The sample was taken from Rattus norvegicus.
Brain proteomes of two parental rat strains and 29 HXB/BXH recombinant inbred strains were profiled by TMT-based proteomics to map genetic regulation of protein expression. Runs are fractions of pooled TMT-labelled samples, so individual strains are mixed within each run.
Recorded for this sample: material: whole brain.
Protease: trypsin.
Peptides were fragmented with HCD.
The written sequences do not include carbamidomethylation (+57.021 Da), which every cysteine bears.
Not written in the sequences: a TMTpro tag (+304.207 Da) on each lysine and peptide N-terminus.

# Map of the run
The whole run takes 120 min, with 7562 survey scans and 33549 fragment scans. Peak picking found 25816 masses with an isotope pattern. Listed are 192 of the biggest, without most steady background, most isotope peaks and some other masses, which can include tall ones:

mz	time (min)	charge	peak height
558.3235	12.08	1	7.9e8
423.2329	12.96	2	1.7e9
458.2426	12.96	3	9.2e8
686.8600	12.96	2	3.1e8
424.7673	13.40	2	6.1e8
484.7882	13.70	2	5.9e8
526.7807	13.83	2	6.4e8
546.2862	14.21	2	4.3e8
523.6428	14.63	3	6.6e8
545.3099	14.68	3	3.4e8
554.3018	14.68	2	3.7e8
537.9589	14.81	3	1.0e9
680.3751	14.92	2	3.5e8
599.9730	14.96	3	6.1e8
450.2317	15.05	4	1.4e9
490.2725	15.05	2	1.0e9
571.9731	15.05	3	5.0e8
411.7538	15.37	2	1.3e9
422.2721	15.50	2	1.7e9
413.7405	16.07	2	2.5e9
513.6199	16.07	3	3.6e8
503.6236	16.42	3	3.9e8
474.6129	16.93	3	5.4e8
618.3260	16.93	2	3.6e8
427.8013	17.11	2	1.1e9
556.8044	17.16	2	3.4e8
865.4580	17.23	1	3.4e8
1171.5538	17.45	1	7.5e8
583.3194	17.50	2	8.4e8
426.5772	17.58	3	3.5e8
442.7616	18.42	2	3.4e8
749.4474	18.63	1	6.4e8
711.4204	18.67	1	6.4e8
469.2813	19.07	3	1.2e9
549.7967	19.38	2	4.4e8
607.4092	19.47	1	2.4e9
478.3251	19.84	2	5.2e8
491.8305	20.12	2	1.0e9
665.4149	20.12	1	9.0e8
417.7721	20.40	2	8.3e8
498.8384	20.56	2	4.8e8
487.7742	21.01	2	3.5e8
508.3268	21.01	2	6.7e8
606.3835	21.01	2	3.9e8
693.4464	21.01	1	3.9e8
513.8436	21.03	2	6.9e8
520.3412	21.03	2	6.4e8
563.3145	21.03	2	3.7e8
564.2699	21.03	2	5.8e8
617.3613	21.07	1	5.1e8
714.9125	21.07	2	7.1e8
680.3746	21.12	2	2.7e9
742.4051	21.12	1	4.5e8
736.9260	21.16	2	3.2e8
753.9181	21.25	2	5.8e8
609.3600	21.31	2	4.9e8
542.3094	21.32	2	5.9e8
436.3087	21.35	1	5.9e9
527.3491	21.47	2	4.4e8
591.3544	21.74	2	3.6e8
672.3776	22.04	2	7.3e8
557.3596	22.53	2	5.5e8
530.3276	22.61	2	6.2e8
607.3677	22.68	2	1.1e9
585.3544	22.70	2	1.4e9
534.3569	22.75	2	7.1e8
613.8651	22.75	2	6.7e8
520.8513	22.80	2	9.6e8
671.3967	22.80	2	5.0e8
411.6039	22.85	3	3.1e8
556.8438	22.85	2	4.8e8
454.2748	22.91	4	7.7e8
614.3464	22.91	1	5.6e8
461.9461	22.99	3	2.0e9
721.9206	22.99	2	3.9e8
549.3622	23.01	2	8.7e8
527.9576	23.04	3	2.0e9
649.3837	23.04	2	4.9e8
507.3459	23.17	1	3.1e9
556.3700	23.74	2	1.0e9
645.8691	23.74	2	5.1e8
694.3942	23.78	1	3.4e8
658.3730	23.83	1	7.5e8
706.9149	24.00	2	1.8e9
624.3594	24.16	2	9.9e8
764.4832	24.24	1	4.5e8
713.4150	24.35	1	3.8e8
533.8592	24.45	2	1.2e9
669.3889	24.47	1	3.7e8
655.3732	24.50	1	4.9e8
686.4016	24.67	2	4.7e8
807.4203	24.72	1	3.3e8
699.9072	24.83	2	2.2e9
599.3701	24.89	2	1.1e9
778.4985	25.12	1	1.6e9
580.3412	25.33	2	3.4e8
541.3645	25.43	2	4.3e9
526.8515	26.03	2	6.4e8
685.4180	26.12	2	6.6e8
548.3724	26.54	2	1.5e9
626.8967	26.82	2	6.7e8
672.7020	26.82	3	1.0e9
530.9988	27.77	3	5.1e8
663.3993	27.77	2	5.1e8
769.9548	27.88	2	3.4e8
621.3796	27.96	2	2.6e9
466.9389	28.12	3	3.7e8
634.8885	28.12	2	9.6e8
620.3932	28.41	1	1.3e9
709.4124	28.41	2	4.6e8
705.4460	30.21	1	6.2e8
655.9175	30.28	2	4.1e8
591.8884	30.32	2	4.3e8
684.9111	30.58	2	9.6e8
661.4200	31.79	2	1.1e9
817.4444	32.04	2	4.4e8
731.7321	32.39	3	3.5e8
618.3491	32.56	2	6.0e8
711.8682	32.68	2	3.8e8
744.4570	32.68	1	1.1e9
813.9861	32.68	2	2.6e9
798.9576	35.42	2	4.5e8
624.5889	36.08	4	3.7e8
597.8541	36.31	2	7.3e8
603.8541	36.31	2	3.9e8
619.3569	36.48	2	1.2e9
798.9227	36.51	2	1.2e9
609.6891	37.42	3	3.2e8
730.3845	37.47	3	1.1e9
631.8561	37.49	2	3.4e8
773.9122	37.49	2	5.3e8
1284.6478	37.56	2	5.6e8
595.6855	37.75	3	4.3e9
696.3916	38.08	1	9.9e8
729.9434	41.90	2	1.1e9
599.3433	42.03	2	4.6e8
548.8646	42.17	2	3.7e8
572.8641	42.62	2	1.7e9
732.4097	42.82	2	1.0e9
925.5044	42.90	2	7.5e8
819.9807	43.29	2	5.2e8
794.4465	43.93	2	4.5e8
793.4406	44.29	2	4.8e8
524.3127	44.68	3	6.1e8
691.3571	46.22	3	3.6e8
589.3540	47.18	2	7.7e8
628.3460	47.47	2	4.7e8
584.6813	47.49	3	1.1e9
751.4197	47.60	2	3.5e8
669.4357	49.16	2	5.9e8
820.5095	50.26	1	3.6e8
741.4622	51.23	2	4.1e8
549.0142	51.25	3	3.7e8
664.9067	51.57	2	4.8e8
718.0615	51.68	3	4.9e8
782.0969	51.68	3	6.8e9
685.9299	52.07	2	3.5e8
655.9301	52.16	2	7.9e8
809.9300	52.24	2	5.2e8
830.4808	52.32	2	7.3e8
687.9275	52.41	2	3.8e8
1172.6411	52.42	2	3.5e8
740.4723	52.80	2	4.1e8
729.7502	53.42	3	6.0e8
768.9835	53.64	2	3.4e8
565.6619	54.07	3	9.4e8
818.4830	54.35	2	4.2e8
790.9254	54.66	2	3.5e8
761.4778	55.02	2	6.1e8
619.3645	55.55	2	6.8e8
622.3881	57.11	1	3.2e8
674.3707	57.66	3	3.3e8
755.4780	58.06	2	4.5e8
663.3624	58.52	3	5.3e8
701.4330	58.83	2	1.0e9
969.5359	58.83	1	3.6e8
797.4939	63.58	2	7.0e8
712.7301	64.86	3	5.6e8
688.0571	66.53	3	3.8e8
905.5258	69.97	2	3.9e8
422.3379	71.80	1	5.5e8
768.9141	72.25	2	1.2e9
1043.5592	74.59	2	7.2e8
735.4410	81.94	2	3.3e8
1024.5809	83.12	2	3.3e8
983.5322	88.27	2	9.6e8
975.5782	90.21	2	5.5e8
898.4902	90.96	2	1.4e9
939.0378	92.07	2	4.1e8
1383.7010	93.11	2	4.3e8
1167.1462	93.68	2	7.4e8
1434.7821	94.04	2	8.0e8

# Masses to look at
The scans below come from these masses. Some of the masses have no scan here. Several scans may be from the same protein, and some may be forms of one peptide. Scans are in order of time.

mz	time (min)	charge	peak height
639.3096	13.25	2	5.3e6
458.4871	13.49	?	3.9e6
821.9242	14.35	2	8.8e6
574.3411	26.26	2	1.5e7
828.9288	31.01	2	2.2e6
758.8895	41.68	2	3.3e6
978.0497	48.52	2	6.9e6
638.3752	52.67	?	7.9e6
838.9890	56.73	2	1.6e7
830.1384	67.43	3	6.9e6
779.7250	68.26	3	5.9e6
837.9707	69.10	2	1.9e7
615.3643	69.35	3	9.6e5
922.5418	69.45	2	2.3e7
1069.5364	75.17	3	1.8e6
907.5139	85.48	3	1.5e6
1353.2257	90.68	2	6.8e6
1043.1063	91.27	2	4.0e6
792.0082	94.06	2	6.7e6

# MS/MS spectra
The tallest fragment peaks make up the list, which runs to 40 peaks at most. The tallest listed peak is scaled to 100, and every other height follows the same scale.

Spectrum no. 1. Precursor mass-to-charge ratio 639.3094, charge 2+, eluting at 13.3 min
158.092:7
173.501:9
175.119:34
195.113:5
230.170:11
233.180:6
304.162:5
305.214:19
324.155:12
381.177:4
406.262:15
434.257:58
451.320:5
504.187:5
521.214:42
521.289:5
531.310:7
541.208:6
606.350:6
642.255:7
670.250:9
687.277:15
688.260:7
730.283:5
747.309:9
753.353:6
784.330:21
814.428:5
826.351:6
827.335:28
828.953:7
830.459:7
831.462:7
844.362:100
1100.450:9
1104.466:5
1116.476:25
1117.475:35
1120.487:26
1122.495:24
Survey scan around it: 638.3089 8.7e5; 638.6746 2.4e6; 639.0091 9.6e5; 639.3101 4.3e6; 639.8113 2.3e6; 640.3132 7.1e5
Marked peaks:
mz,ion
158.092,y(1)-NH3
175.119,y(1)
195.113,internal PP
304.162,y(2)
305.214,cleaved tag
324.155,internal PPE
381.177,internal PPEG
406.262,a(1)
434.257,b(1)
504.187,y(4)-NH3
521.214,y(4)
531.310,b(2)
541.208,internal PPEGC
670.250,internal PPEGCE
730.283,y(6)-NH3
747.309,y(6)
814.428,b(5)
826.351,y(7)-H2O
827.335,y(7)-NH3
844.362,y(7)
Match: EPPEGCER
Posterior probability: 99%
Protein: Family with sequence similarity 117, member B (Fam117b, F1M8D5)

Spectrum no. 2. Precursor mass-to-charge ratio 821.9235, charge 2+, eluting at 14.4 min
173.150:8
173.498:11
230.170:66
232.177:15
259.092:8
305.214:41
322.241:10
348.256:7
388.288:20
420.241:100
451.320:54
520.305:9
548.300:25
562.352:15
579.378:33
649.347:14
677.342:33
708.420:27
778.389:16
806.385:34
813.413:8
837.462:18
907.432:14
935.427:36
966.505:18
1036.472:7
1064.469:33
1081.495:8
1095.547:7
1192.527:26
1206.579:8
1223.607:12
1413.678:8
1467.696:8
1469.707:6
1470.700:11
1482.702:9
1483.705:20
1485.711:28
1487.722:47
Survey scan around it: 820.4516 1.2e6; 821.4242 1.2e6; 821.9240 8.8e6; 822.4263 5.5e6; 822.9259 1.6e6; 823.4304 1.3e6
Marked peaks:
mz,ion
259.092,internal EE
305.214,cleaved tag
420.241,b(1)
451.320,y(1)
520.305,a(2)
548.300,b(2)
562.352,y(2)-NH3
579.378,y(2)
649.347,a(3)
677.342,b(3)
708.420,y(3)
778.389,a(4)
806.385,b(4)
813.413,parent-NH3++
837.462,y(4)
907.432,a(5)
935.427,b(5)
966.505,y(5)
1036.472,a(6)
1064.469,b(6)
1095.547,y(6)
1192.527,b(7)
1206.579,y(7)-NH3
1223.607,y(7)
Match: DQEEEEQK
Posterior probability: 99%
Protein: Pinin (Pnn, D3ZAY8)

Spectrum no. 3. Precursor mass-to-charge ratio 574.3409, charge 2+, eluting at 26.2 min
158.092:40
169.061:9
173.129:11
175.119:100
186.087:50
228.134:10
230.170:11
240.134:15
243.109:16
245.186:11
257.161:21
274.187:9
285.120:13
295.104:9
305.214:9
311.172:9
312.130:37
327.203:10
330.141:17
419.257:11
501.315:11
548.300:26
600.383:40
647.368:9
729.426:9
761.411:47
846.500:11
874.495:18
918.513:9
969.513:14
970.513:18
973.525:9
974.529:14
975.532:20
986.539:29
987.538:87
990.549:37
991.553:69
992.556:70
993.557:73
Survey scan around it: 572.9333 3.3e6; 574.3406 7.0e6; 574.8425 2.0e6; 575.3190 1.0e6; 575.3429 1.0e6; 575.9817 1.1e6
Marked peaks:
mz,ion
158.092,y(1)-NH3
175.119,y(1)
228.134,internal GGL
257.161,y(2)-NH3
274.187,y(2)
305.214,cleaved tag
327.203,internal VGGL
419.257,b(1)
501.315,y(5)
548.300,b(2)
600.383,y(6)
647.368,b(3)
729.426,y(7)
761.411,b(5)
846.500,a(6)
874.495,b(6)
Match: NEVGGLVR
Posterior probability: 99%
Protein: Tryptophan 5-hydroxylase 2 (Tph2, Q8CGU9)

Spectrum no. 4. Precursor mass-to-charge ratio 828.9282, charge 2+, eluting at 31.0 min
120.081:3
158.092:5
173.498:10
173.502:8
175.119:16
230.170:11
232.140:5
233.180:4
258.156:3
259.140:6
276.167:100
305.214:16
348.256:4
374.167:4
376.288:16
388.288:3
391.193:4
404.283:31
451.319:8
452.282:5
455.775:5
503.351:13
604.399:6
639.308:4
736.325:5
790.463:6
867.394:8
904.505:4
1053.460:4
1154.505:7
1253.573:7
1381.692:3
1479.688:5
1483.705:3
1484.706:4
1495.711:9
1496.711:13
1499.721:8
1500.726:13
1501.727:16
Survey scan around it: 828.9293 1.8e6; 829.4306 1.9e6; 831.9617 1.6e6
Marked peaks:
mz,ion
120.081,immonium F
158.092,y(1)-NH3
175.119,y(1)
258.156,y(2)-H2O
259.140,y(2)-NH3
276.167,y(2)
305.214,cleaved tag
374.167,y(3)-NH3
376.288,a(1)
391.193,y(3)
404.283,b(1)
503.351,b(2)
604.399,b(3)
639.308,y(5)
736.325,y(6)-NH3
790.463,b(5)
867.394,y(7)
904.505,b(6)
1053.460,y(9)
1154.505,y(10)
1253.573,y(11)
1381.692,b(10)
Match: VVTGENNFTDTR
Posterior probability: 99%
Protein: Family with sequence similarity 193, member A (Fam193a, D3ZIG8)

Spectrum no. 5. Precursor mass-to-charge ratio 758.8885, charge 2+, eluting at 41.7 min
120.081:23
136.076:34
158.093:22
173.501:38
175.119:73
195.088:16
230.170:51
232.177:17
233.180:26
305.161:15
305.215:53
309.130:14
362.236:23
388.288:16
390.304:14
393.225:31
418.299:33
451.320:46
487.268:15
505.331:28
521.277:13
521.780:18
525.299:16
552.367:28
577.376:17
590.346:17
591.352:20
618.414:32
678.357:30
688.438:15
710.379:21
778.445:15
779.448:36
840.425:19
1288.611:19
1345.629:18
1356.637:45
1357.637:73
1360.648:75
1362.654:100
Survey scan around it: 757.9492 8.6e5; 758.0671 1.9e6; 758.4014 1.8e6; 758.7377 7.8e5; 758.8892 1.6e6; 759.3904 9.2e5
Marked peaks:
mz,ion
120.081,immonium F
136.076,immonium Y
158.093,y(1)-NH3
175.119,y(1)
305.161,y(2)-NH3
305.215,cleaved tag
362.236,b(1)
393.225,y(3)
525.299,b(2)
678.357,y(6)
710.379,b(4)
Match: GYANEVGEAFR
Posterior probability: 99%
Protein: Mitochondrial fission process protein 1 (Mtfp1, A0ABK0M5K9)

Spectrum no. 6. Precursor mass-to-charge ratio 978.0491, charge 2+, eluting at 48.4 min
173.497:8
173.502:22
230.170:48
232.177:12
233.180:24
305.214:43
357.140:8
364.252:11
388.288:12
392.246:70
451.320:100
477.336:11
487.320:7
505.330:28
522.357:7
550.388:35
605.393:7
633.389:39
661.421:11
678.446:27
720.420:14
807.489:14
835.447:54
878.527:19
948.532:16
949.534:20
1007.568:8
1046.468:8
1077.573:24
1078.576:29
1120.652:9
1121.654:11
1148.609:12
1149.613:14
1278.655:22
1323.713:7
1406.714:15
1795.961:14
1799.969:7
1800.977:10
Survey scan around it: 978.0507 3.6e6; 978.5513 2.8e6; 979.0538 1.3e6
Marked peaks:
mz,ion
305.214,cleaved tag
364.252,a(1)
392.246,b(1)
451.320,y(1)
477.336,a(2)
487.320,b(2)-H2O
505.330,b(2)
550.388,y(2)
605.393,a(3)
633.389,b(3)
661.421,y(3)-NH3
678.446,y(3)
720.420,b(4)
807.489,y(4)
835.447,b(5)
878.527,y(5)
948.532,b(6)
1007.568,y(6)
1077.573,b(7)
1078.576,b(7) M+1
1120.652,y(7)
1121.654,y(7) M+1
1148.609,b(8)
1149.613,b(8) M+1
Match: SLQSDLEAEQVK
Posterior probability: 99%
Protein: Utrophin (Utrn, G3V7L1)

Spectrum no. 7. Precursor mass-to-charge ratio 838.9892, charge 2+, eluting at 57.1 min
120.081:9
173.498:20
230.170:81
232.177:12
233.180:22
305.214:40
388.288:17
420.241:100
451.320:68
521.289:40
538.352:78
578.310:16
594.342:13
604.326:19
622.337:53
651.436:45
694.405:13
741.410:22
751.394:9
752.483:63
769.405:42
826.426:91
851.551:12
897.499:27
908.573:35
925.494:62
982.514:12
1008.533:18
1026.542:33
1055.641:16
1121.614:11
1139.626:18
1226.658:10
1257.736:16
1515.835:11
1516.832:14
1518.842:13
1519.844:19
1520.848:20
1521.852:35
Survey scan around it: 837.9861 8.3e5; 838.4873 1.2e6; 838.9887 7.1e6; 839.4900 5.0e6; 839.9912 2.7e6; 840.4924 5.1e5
Marked peaks:
mz,ion
120.081,immonium F
305.214,cleaved tag
420.241,b(1)
451.320,y(1)
521.289,b(2)
538.352,y(2)
594.342,a(3)
604.326,b(3)-H2O
622.337,b(3)
651.436,y(3)
741.410,a(4)
751.394,b(4)-H2O
752.483,y(4)
769.405,b(4)
826.426,b(5)
851.551,y(5)
897.499,a(6)
908.573,y(6)
925.494,b(6)
1008.533,b(7)-H2O
1026.542,b(7)
1055.641,y(7)
1121.614,b(8)-H2O
1139.626,b(8)
1226.658,b(9)
1257.736,y(9)
Match: DTTFGVTLSK
Posterior probability: 99%
Protein: Oligodendrocyte-myelin glycoprotein (Omg, F7EYB9)

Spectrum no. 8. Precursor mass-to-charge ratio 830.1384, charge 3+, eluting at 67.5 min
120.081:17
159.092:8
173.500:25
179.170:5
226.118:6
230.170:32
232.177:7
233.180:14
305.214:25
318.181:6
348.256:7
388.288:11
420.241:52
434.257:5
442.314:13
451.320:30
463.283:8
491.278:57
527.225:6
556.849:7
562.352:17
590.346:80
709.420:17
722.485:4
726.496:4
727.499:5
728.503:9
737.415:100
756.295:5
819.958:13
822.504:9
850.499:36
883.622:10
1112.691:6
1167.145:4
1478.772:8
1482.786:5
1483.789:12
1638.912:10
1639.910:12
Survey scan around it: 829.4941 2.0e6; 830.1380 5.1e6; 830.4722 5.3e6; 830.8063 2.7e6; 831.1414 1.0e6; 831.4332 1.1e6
Marked peaks:
mz,ion
120.081,immonium F
159.092,immonium W
226.118,internal PAG
305.214,cleaved tag
318.181,internal AVF
420.241,b(1)
442.314,y(2)++
451.320,y(1)
463.283,a(2)
491.278,b(2)
527.225,internal PAGWD
556.849,y(4)++
562.352,a(3)
590.346,b(3)
709.420,a(4)
737.415,b(4)
819.958,y(9)++
822.504,a(5)
850.499,b(5)
883.622,y(2)
1112.691,y(4)
1638.912,y(9)
1639.910,y(9) M+1
Match: DAVFIPAGWDNDKK
Posterior probability: 99%
Protein: Cytoplasmic dynein 1 light intermediate chain 1 (Dync1li1, Q9QXU8)

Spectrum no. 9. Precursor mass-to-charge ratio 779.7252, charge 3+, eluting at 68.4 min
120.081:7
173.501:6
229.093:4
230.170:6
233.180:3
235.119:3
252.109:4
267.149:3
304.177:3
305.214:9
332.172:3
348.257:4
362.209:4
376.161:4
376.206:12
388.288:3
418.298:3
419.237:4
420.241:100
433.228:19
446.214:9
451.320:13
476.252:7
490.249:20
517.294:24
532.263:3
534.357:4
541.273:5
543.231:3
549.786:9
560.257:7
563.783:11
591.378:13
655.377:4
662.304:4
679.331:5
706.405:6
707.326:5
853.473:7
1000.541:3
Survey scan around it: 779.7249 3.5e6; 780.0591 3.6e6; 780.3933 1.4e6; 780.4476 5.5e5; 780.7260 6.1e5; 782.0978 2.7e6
Marked peaks:
mz,ion
120.081,immonium F
229.093,internal NN
235.119,internal PH
252.109,internal HN
305.214,cleaved tag
332.172,internal PPH
376.161,internal NNF
376.206,b(4)++
420.241,b(1)
433.228,b(5)++
446.214,internal PPHN
451.320,y(1)
490.249,b(6)++
517.294,b(2)
534.357,y(2)-CH4SO
560.257,internal PPHNN
563.783,b(7)++
591.378,y(3)-CH4SO
655.377,y(3)
706.405,y(4)-CH4SO
707.326,internal PPHNNF
853.473,y(5)-CH4SO
1000.541,y(6)-CH4SO
Match: DPPHNNFFFFDGM(ox)K
Posterior probability: 99%
Protein: SUMO-activating enzyme subunit 1 (Sae1, Q6AXQ0)

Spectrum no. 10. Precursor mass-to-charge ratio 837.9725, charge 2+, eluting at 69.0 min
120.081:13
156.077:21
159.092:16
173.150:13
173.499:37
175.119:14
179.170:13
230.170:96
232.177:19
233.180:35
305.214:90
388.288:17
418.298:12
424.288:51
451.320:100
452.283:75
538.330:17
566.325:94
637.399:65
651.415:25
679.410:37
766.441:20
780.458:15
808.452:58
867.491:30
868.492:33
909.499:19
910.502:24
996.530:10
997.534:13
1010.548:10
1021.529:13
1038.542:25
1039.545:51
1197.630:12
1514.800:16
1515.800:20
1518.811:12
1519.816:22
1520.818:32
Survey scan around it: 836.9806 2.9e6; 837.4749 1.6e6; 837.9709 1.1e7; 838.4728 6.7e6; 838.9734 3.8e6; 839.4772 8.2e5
Marked peaks:
mz,ion
120.081,immonium F
159.092,immonium W
305.214,cleaved tag
424.288,a(1)
451.320,y(1)
452.283,b(1)
538.330,a(2)
566.325,b(2)
637.399,y(2)
651.415,a(3)
679.410,b(3)
766.441,y(3)
780.458,a(4)
808.452,b(4)
867.491,y(4)
868.492,y(4) M+1
909.499,b(5)
996.530,y(5)
1010.548,a(6)
1038.542,b(6)
Match: FNLETEWK
Posterior probability: 99%
Protein: Dynamin-like GTPase OPA1, mitochondrial (Opa1, Q2TA68)

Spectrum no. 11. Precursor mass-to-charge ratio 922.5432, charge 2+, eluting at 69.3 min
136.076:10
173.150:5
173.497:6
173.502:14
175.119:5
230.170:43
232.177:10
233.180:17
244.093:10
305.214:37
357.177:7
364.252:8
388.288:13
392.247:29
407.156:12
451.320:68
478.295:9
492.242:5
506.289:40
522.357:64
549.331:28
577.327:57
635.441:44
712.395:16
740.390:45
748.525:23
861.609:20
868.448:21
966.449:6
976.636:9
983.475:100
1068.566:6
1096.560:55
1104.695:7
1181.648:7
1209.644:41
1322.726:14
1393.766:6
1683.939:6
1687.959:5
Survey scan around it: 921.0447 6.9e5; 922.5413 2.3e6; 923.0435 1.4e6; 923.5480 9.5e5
Marked peaks:
mz,ion
136.076,immonium Y
244.093,internal QD
305.214,cleaved tag
357.177,internal QDL
364.252,a(1)
392.247,b(1)
407.156,internal YQD
451.320,y(1)
478.295,a(2)
506.289,b(2)
522.357,y(2)
549.331,a(3)
577.327,b(3)
635.441,y(3)
712.395,a(4)
740.390,b(4)
748.525,y(4)
861.609,y(5)
868.448,b(5)
966.449,b(6)-NH3
976.636,y(6)
983.475,b(6)
1068.566,a(7)
1096.560,b(7)
1104.695,y(7)
1181.648,a(8)
1209.644,b(8)
1322.726,b(9)
1393.766,b(10)
Match: SNAYQDLLLAK
Posterior probability: 99%
Protein: RCG20857 (rCG_20857, A6JDP6)

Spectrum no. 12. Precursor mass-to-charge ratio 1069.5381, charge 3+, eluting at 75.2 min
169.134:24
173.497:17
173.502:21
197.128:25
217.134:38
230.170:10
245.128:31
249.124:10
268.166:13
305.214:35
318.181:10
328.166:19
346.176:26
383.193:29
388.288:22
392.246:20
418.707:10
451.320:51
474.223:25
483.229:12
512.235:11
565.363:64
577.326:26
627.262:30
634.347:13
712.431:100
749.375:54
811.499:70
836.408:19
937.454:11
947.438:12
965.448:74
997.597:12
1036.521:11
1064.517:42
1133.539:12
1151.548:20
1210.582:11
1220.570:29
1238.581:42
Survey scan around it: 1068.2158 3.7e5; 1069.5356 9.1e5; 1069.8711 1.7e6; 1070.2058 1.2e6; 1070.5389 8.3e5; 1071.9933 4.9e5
Marked peaks:
mz,ion
169.134,internal PV-CO
197.128,internal PV
217.134,internal PF-CO
245.128,internal PF
249.124,internal FT
268.166,internal PVA
305.214,cleaved tag
328.166,internal PFT-H2O
346.176,internal PFT
383.193,internal PVAD
392.246,b(1)
451.320,y(1)
512.235,internal PVADE
565.363,y(2)
577.326,b(3)
627.262,internal PVADED
634.347,b(4)
712.431,y(3)
749.375,b(5)
811.499,y(4)
836.408,b(6)
937.454,a(7)
947.438,b(7)-H2O
965.448,b(7)
997.597,y(6)
1036.521,a(8)
1064.517,b(8)
1133.539,b(9)-H2O
1151.548,b(9)
1210.582,a(10)
1220.570,b(10)-H2O
1238.581,b(10)
Match: SGQGDSEVSSPFTPVADEDSVVFNK
Posterior probability: 99%
Protein: RAB GTPase activating protein 1 (Rabgap1, D3ZX42)

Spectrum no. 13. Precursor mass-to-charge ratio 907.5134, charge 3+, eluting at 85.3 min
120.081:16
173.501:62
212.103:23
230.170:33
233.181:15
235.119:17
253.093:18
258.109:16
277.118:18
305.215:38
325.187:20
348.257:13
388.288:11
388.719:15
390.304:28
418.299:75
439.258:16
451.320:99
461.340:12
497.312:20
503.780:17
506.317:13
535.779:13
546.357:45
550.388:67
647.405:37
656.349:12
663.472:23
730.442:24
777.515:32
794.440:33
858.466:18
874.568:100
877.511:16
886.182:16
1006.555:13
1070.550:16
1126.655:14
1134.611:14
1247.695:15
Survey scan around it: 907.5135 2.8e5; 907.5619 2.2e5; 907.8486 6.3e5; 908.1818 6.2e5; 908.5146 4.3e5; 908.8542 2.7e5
Marked peaks:
mz,ion
120.081,immonium F
212.103,internal PN
235.119,internal HP
253.093,internal DH
258.109,internal EQ
277.118,internal FE
305.215,cleaved tag
325.187,internal PNI
390.304,a(1)
418.299,b(1)
451.320,y(1)
506.317,y(6)++
546.357,b(2)
550.388,y(2)
647.405,b(3)
663.472,y(3)
730.442,b(4)-CH4SO
777.515,y(4)
794.440,b(4)
874.568,y(5)
877.511,b(5)-CH4SO
886.182,parent-CH4SO+++
1006.555,b(6)-CH4SO
1070.550,b(6)
1126.655,y(7)
1134.611,b(7)-CH4SO
1247.695,b(8)-CH4SO
Match: IQTM(ox)FEQLALVDHPNIVK
Posterior probability: 99%
Protein: Nuclear receptor binding protein 2 (Nrbp2, D3ZA69)

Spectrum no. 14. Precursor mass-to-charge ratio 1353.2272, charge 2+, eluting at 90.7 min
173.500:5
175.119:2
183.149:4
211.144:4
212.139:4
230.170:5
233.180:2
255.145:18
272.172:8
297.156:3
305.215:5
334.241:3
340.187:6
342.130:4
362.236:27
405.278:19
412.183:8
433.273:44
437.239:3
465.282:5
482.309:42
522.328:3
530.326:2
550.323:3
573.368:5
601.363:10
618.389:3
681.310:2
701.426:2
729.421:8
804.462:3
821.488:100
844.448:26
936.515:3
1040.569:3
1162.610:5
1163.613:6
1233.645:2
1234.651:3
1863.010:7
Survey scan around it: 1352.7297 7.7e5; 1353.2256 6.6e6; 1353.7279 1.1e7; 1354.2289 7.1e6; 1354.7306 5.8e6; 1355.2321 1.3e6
Marked peaks:
mz,ion
175.119,y(1)
183.149,internal PL-CO
211.144,internal PL
255.145,y(2)-NH3
272.172,y(2)
297.156,internal PAQ
305.215,cleaved tag
334.241,a(1)
340.187,internal PLE
342.130,internal PED
362.236,b(1)
405.278,a(2)
412.183,internal PAQD
433.273,b(2)
437.239,internal PLEP
465.282,y(4)-NH3
482.309,y(4)
530.326,b(3)
550.323,internal PLEPL
573.368,a(4)
601.363,b(4)
681.310,internal PEDPLE
701.426,a(5)
729.421,b(5)
804.462,y(7)-NH3
821.488,y(7)
844.448,b(6)
936.515,y(8)
1040.569,b(8)
1162.610,y(10)
1163.613,y(22)-H2O++
1233.645,y(11)
1234.651,y(11) M+1
Match: GAPAQDPVFTALAPEDPLEPLPR
Posterior probability: 99%
Protein: UPF0449 protein C19orf25 homolog (Q6AY72)

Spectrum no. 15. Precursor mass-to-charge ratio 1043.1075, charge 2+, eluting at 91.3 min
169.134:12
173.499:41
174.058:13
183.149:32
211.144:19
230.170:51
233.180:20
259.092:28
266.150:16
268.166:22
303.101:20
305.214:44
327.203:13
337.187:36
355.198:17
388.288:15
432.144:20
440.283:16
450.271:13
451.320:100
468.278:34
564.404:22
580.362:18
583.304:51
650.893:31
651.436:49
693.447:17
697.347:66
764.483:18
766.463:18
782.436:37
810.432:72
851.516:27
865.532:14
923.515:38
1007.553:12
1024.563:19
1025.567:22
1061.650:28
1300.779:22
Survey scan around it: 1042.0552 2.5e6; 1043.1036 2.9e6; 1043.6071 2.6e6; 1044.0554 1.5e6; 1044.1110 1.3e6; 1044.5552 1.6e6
Marked peaks:
mz,ion
305.214,cleaved tag
440.283,a(1)
451.320,y(1)
468.278,b(1)
564.404,y(2)
583.304,b(2)
651.436,y(3)
697.347,b(3)
766.463,y(4)
782.436,a(4)
810.432,b(4)
865.532,y(5)
923.515,b(5)
1024.563,b(6)
1025.567,b(6) M+1
1061.650,y(7)
Match: YDNLITPVVDSLK
Posterior probability: 99%
Protein: THO complex subunit 2 (Thoc2, A0A0G2K8V3)

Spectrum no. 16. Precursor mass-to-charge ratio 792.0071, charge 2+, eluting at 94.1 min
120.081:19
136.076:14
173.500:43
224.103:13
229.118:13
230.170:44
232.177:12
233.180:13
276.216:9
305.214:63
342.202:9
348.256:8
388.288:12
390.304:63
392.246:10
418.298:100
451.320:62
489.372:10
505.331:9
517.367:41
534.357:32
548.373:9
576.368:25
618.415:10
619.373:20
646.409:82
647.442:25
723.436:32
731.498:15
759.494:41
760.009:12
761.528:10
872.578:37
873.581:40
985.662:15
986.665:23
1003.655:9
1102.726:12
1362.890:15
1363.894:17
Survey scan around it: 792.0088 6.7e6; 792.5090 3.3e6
Marked peaks:
mz,ion
229.118,internal VE
305.214,cleaved tag
342.202,internal VEI
390.304,a(1)
418.298,b(1)
451.320,y(1)
489.372,a(2)
517.367,b(2)
534.357,y(2)-CH4SO
618.415,a(3)
646.409,b(3)
647.442,y(3)-CH4SO
731.498,a(4)
759.494,b(4)
760.009,parent-CH4SO++
872.578,b(5)
873.581,b(5) M+1
985.662,b(6)
Match: IVEILLM(ox)K
Posterior probability: 99%
Protein: RNA-binding motif protein, X chromosome retrogene-like (Rbmxrtl, P84586) (or a close relative)

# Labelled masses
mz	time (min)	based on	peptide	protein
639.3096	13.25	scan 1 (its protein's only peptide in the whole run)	EPPEGCER	Fam117b (rests on one peptide)
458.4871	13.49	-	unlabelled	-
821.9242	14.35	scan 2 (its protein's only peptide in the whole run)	DQEEEEQK	Pnn (rests on one peptide)
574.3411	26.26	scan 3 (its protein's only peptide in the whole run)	NEVGGLVR	Tph2 (rests on one peptide)
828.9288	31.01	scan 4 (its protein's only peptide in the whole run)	VVTGENNFTDTR	Fam193a (rests on one peptide)
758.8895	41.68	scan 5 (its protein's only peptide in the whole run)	GYANEVGEAFR	Mtfp1 (rests on one peptide)
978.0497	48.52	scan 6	SLQSDLEAEQVK	Utrn
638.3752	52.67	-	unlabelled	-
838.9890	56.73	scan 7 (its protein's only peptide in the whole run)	DTTFGVTLSK	Omg (rests on one peptide)
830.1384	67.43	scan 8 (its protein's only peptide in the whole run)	DAVFIPAGWDNDKK	Dync1li1 (rests on one peptide)
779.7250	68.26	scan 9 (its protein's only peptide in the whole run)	DPPHNNFFFFDGM(ox)K	Sae1 (rests on one peptide)
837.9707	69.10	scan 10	FNLETEWK	Opa1
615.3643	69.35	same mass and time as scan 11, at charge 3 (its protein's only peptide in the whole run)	SNAYQDLLLAK	RCG20857 (A6JDP6) (rests on one peptide)
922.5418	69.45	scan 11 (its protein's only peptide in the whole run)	SNAYQDLLLAK	RCG20857 (A6JDP6) (rests on one peptide)
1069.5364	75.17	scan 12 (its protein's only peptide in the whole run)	SGQGDSEVSSPFTPVADEDSVVFNK	Rabgap1 (rests on one peptide)
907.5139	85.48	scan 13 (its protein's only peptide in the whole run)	IQTM(ox)FEQLALVDHPNIVK	Nrbp2 (rests on one peptide)
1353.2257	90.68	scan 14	GAPAQDPVFTALAPEDPLEPLPR	UPF0449 protein C19orf25 homolog (Q6AY72)
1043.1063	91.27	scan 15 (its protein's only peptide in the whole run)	YDNLITPVVDSLK	Thoc2 (rests on one peptide)
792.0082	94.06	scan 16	IVEILLM(ox)K	Rbmxrtl (or a close relative)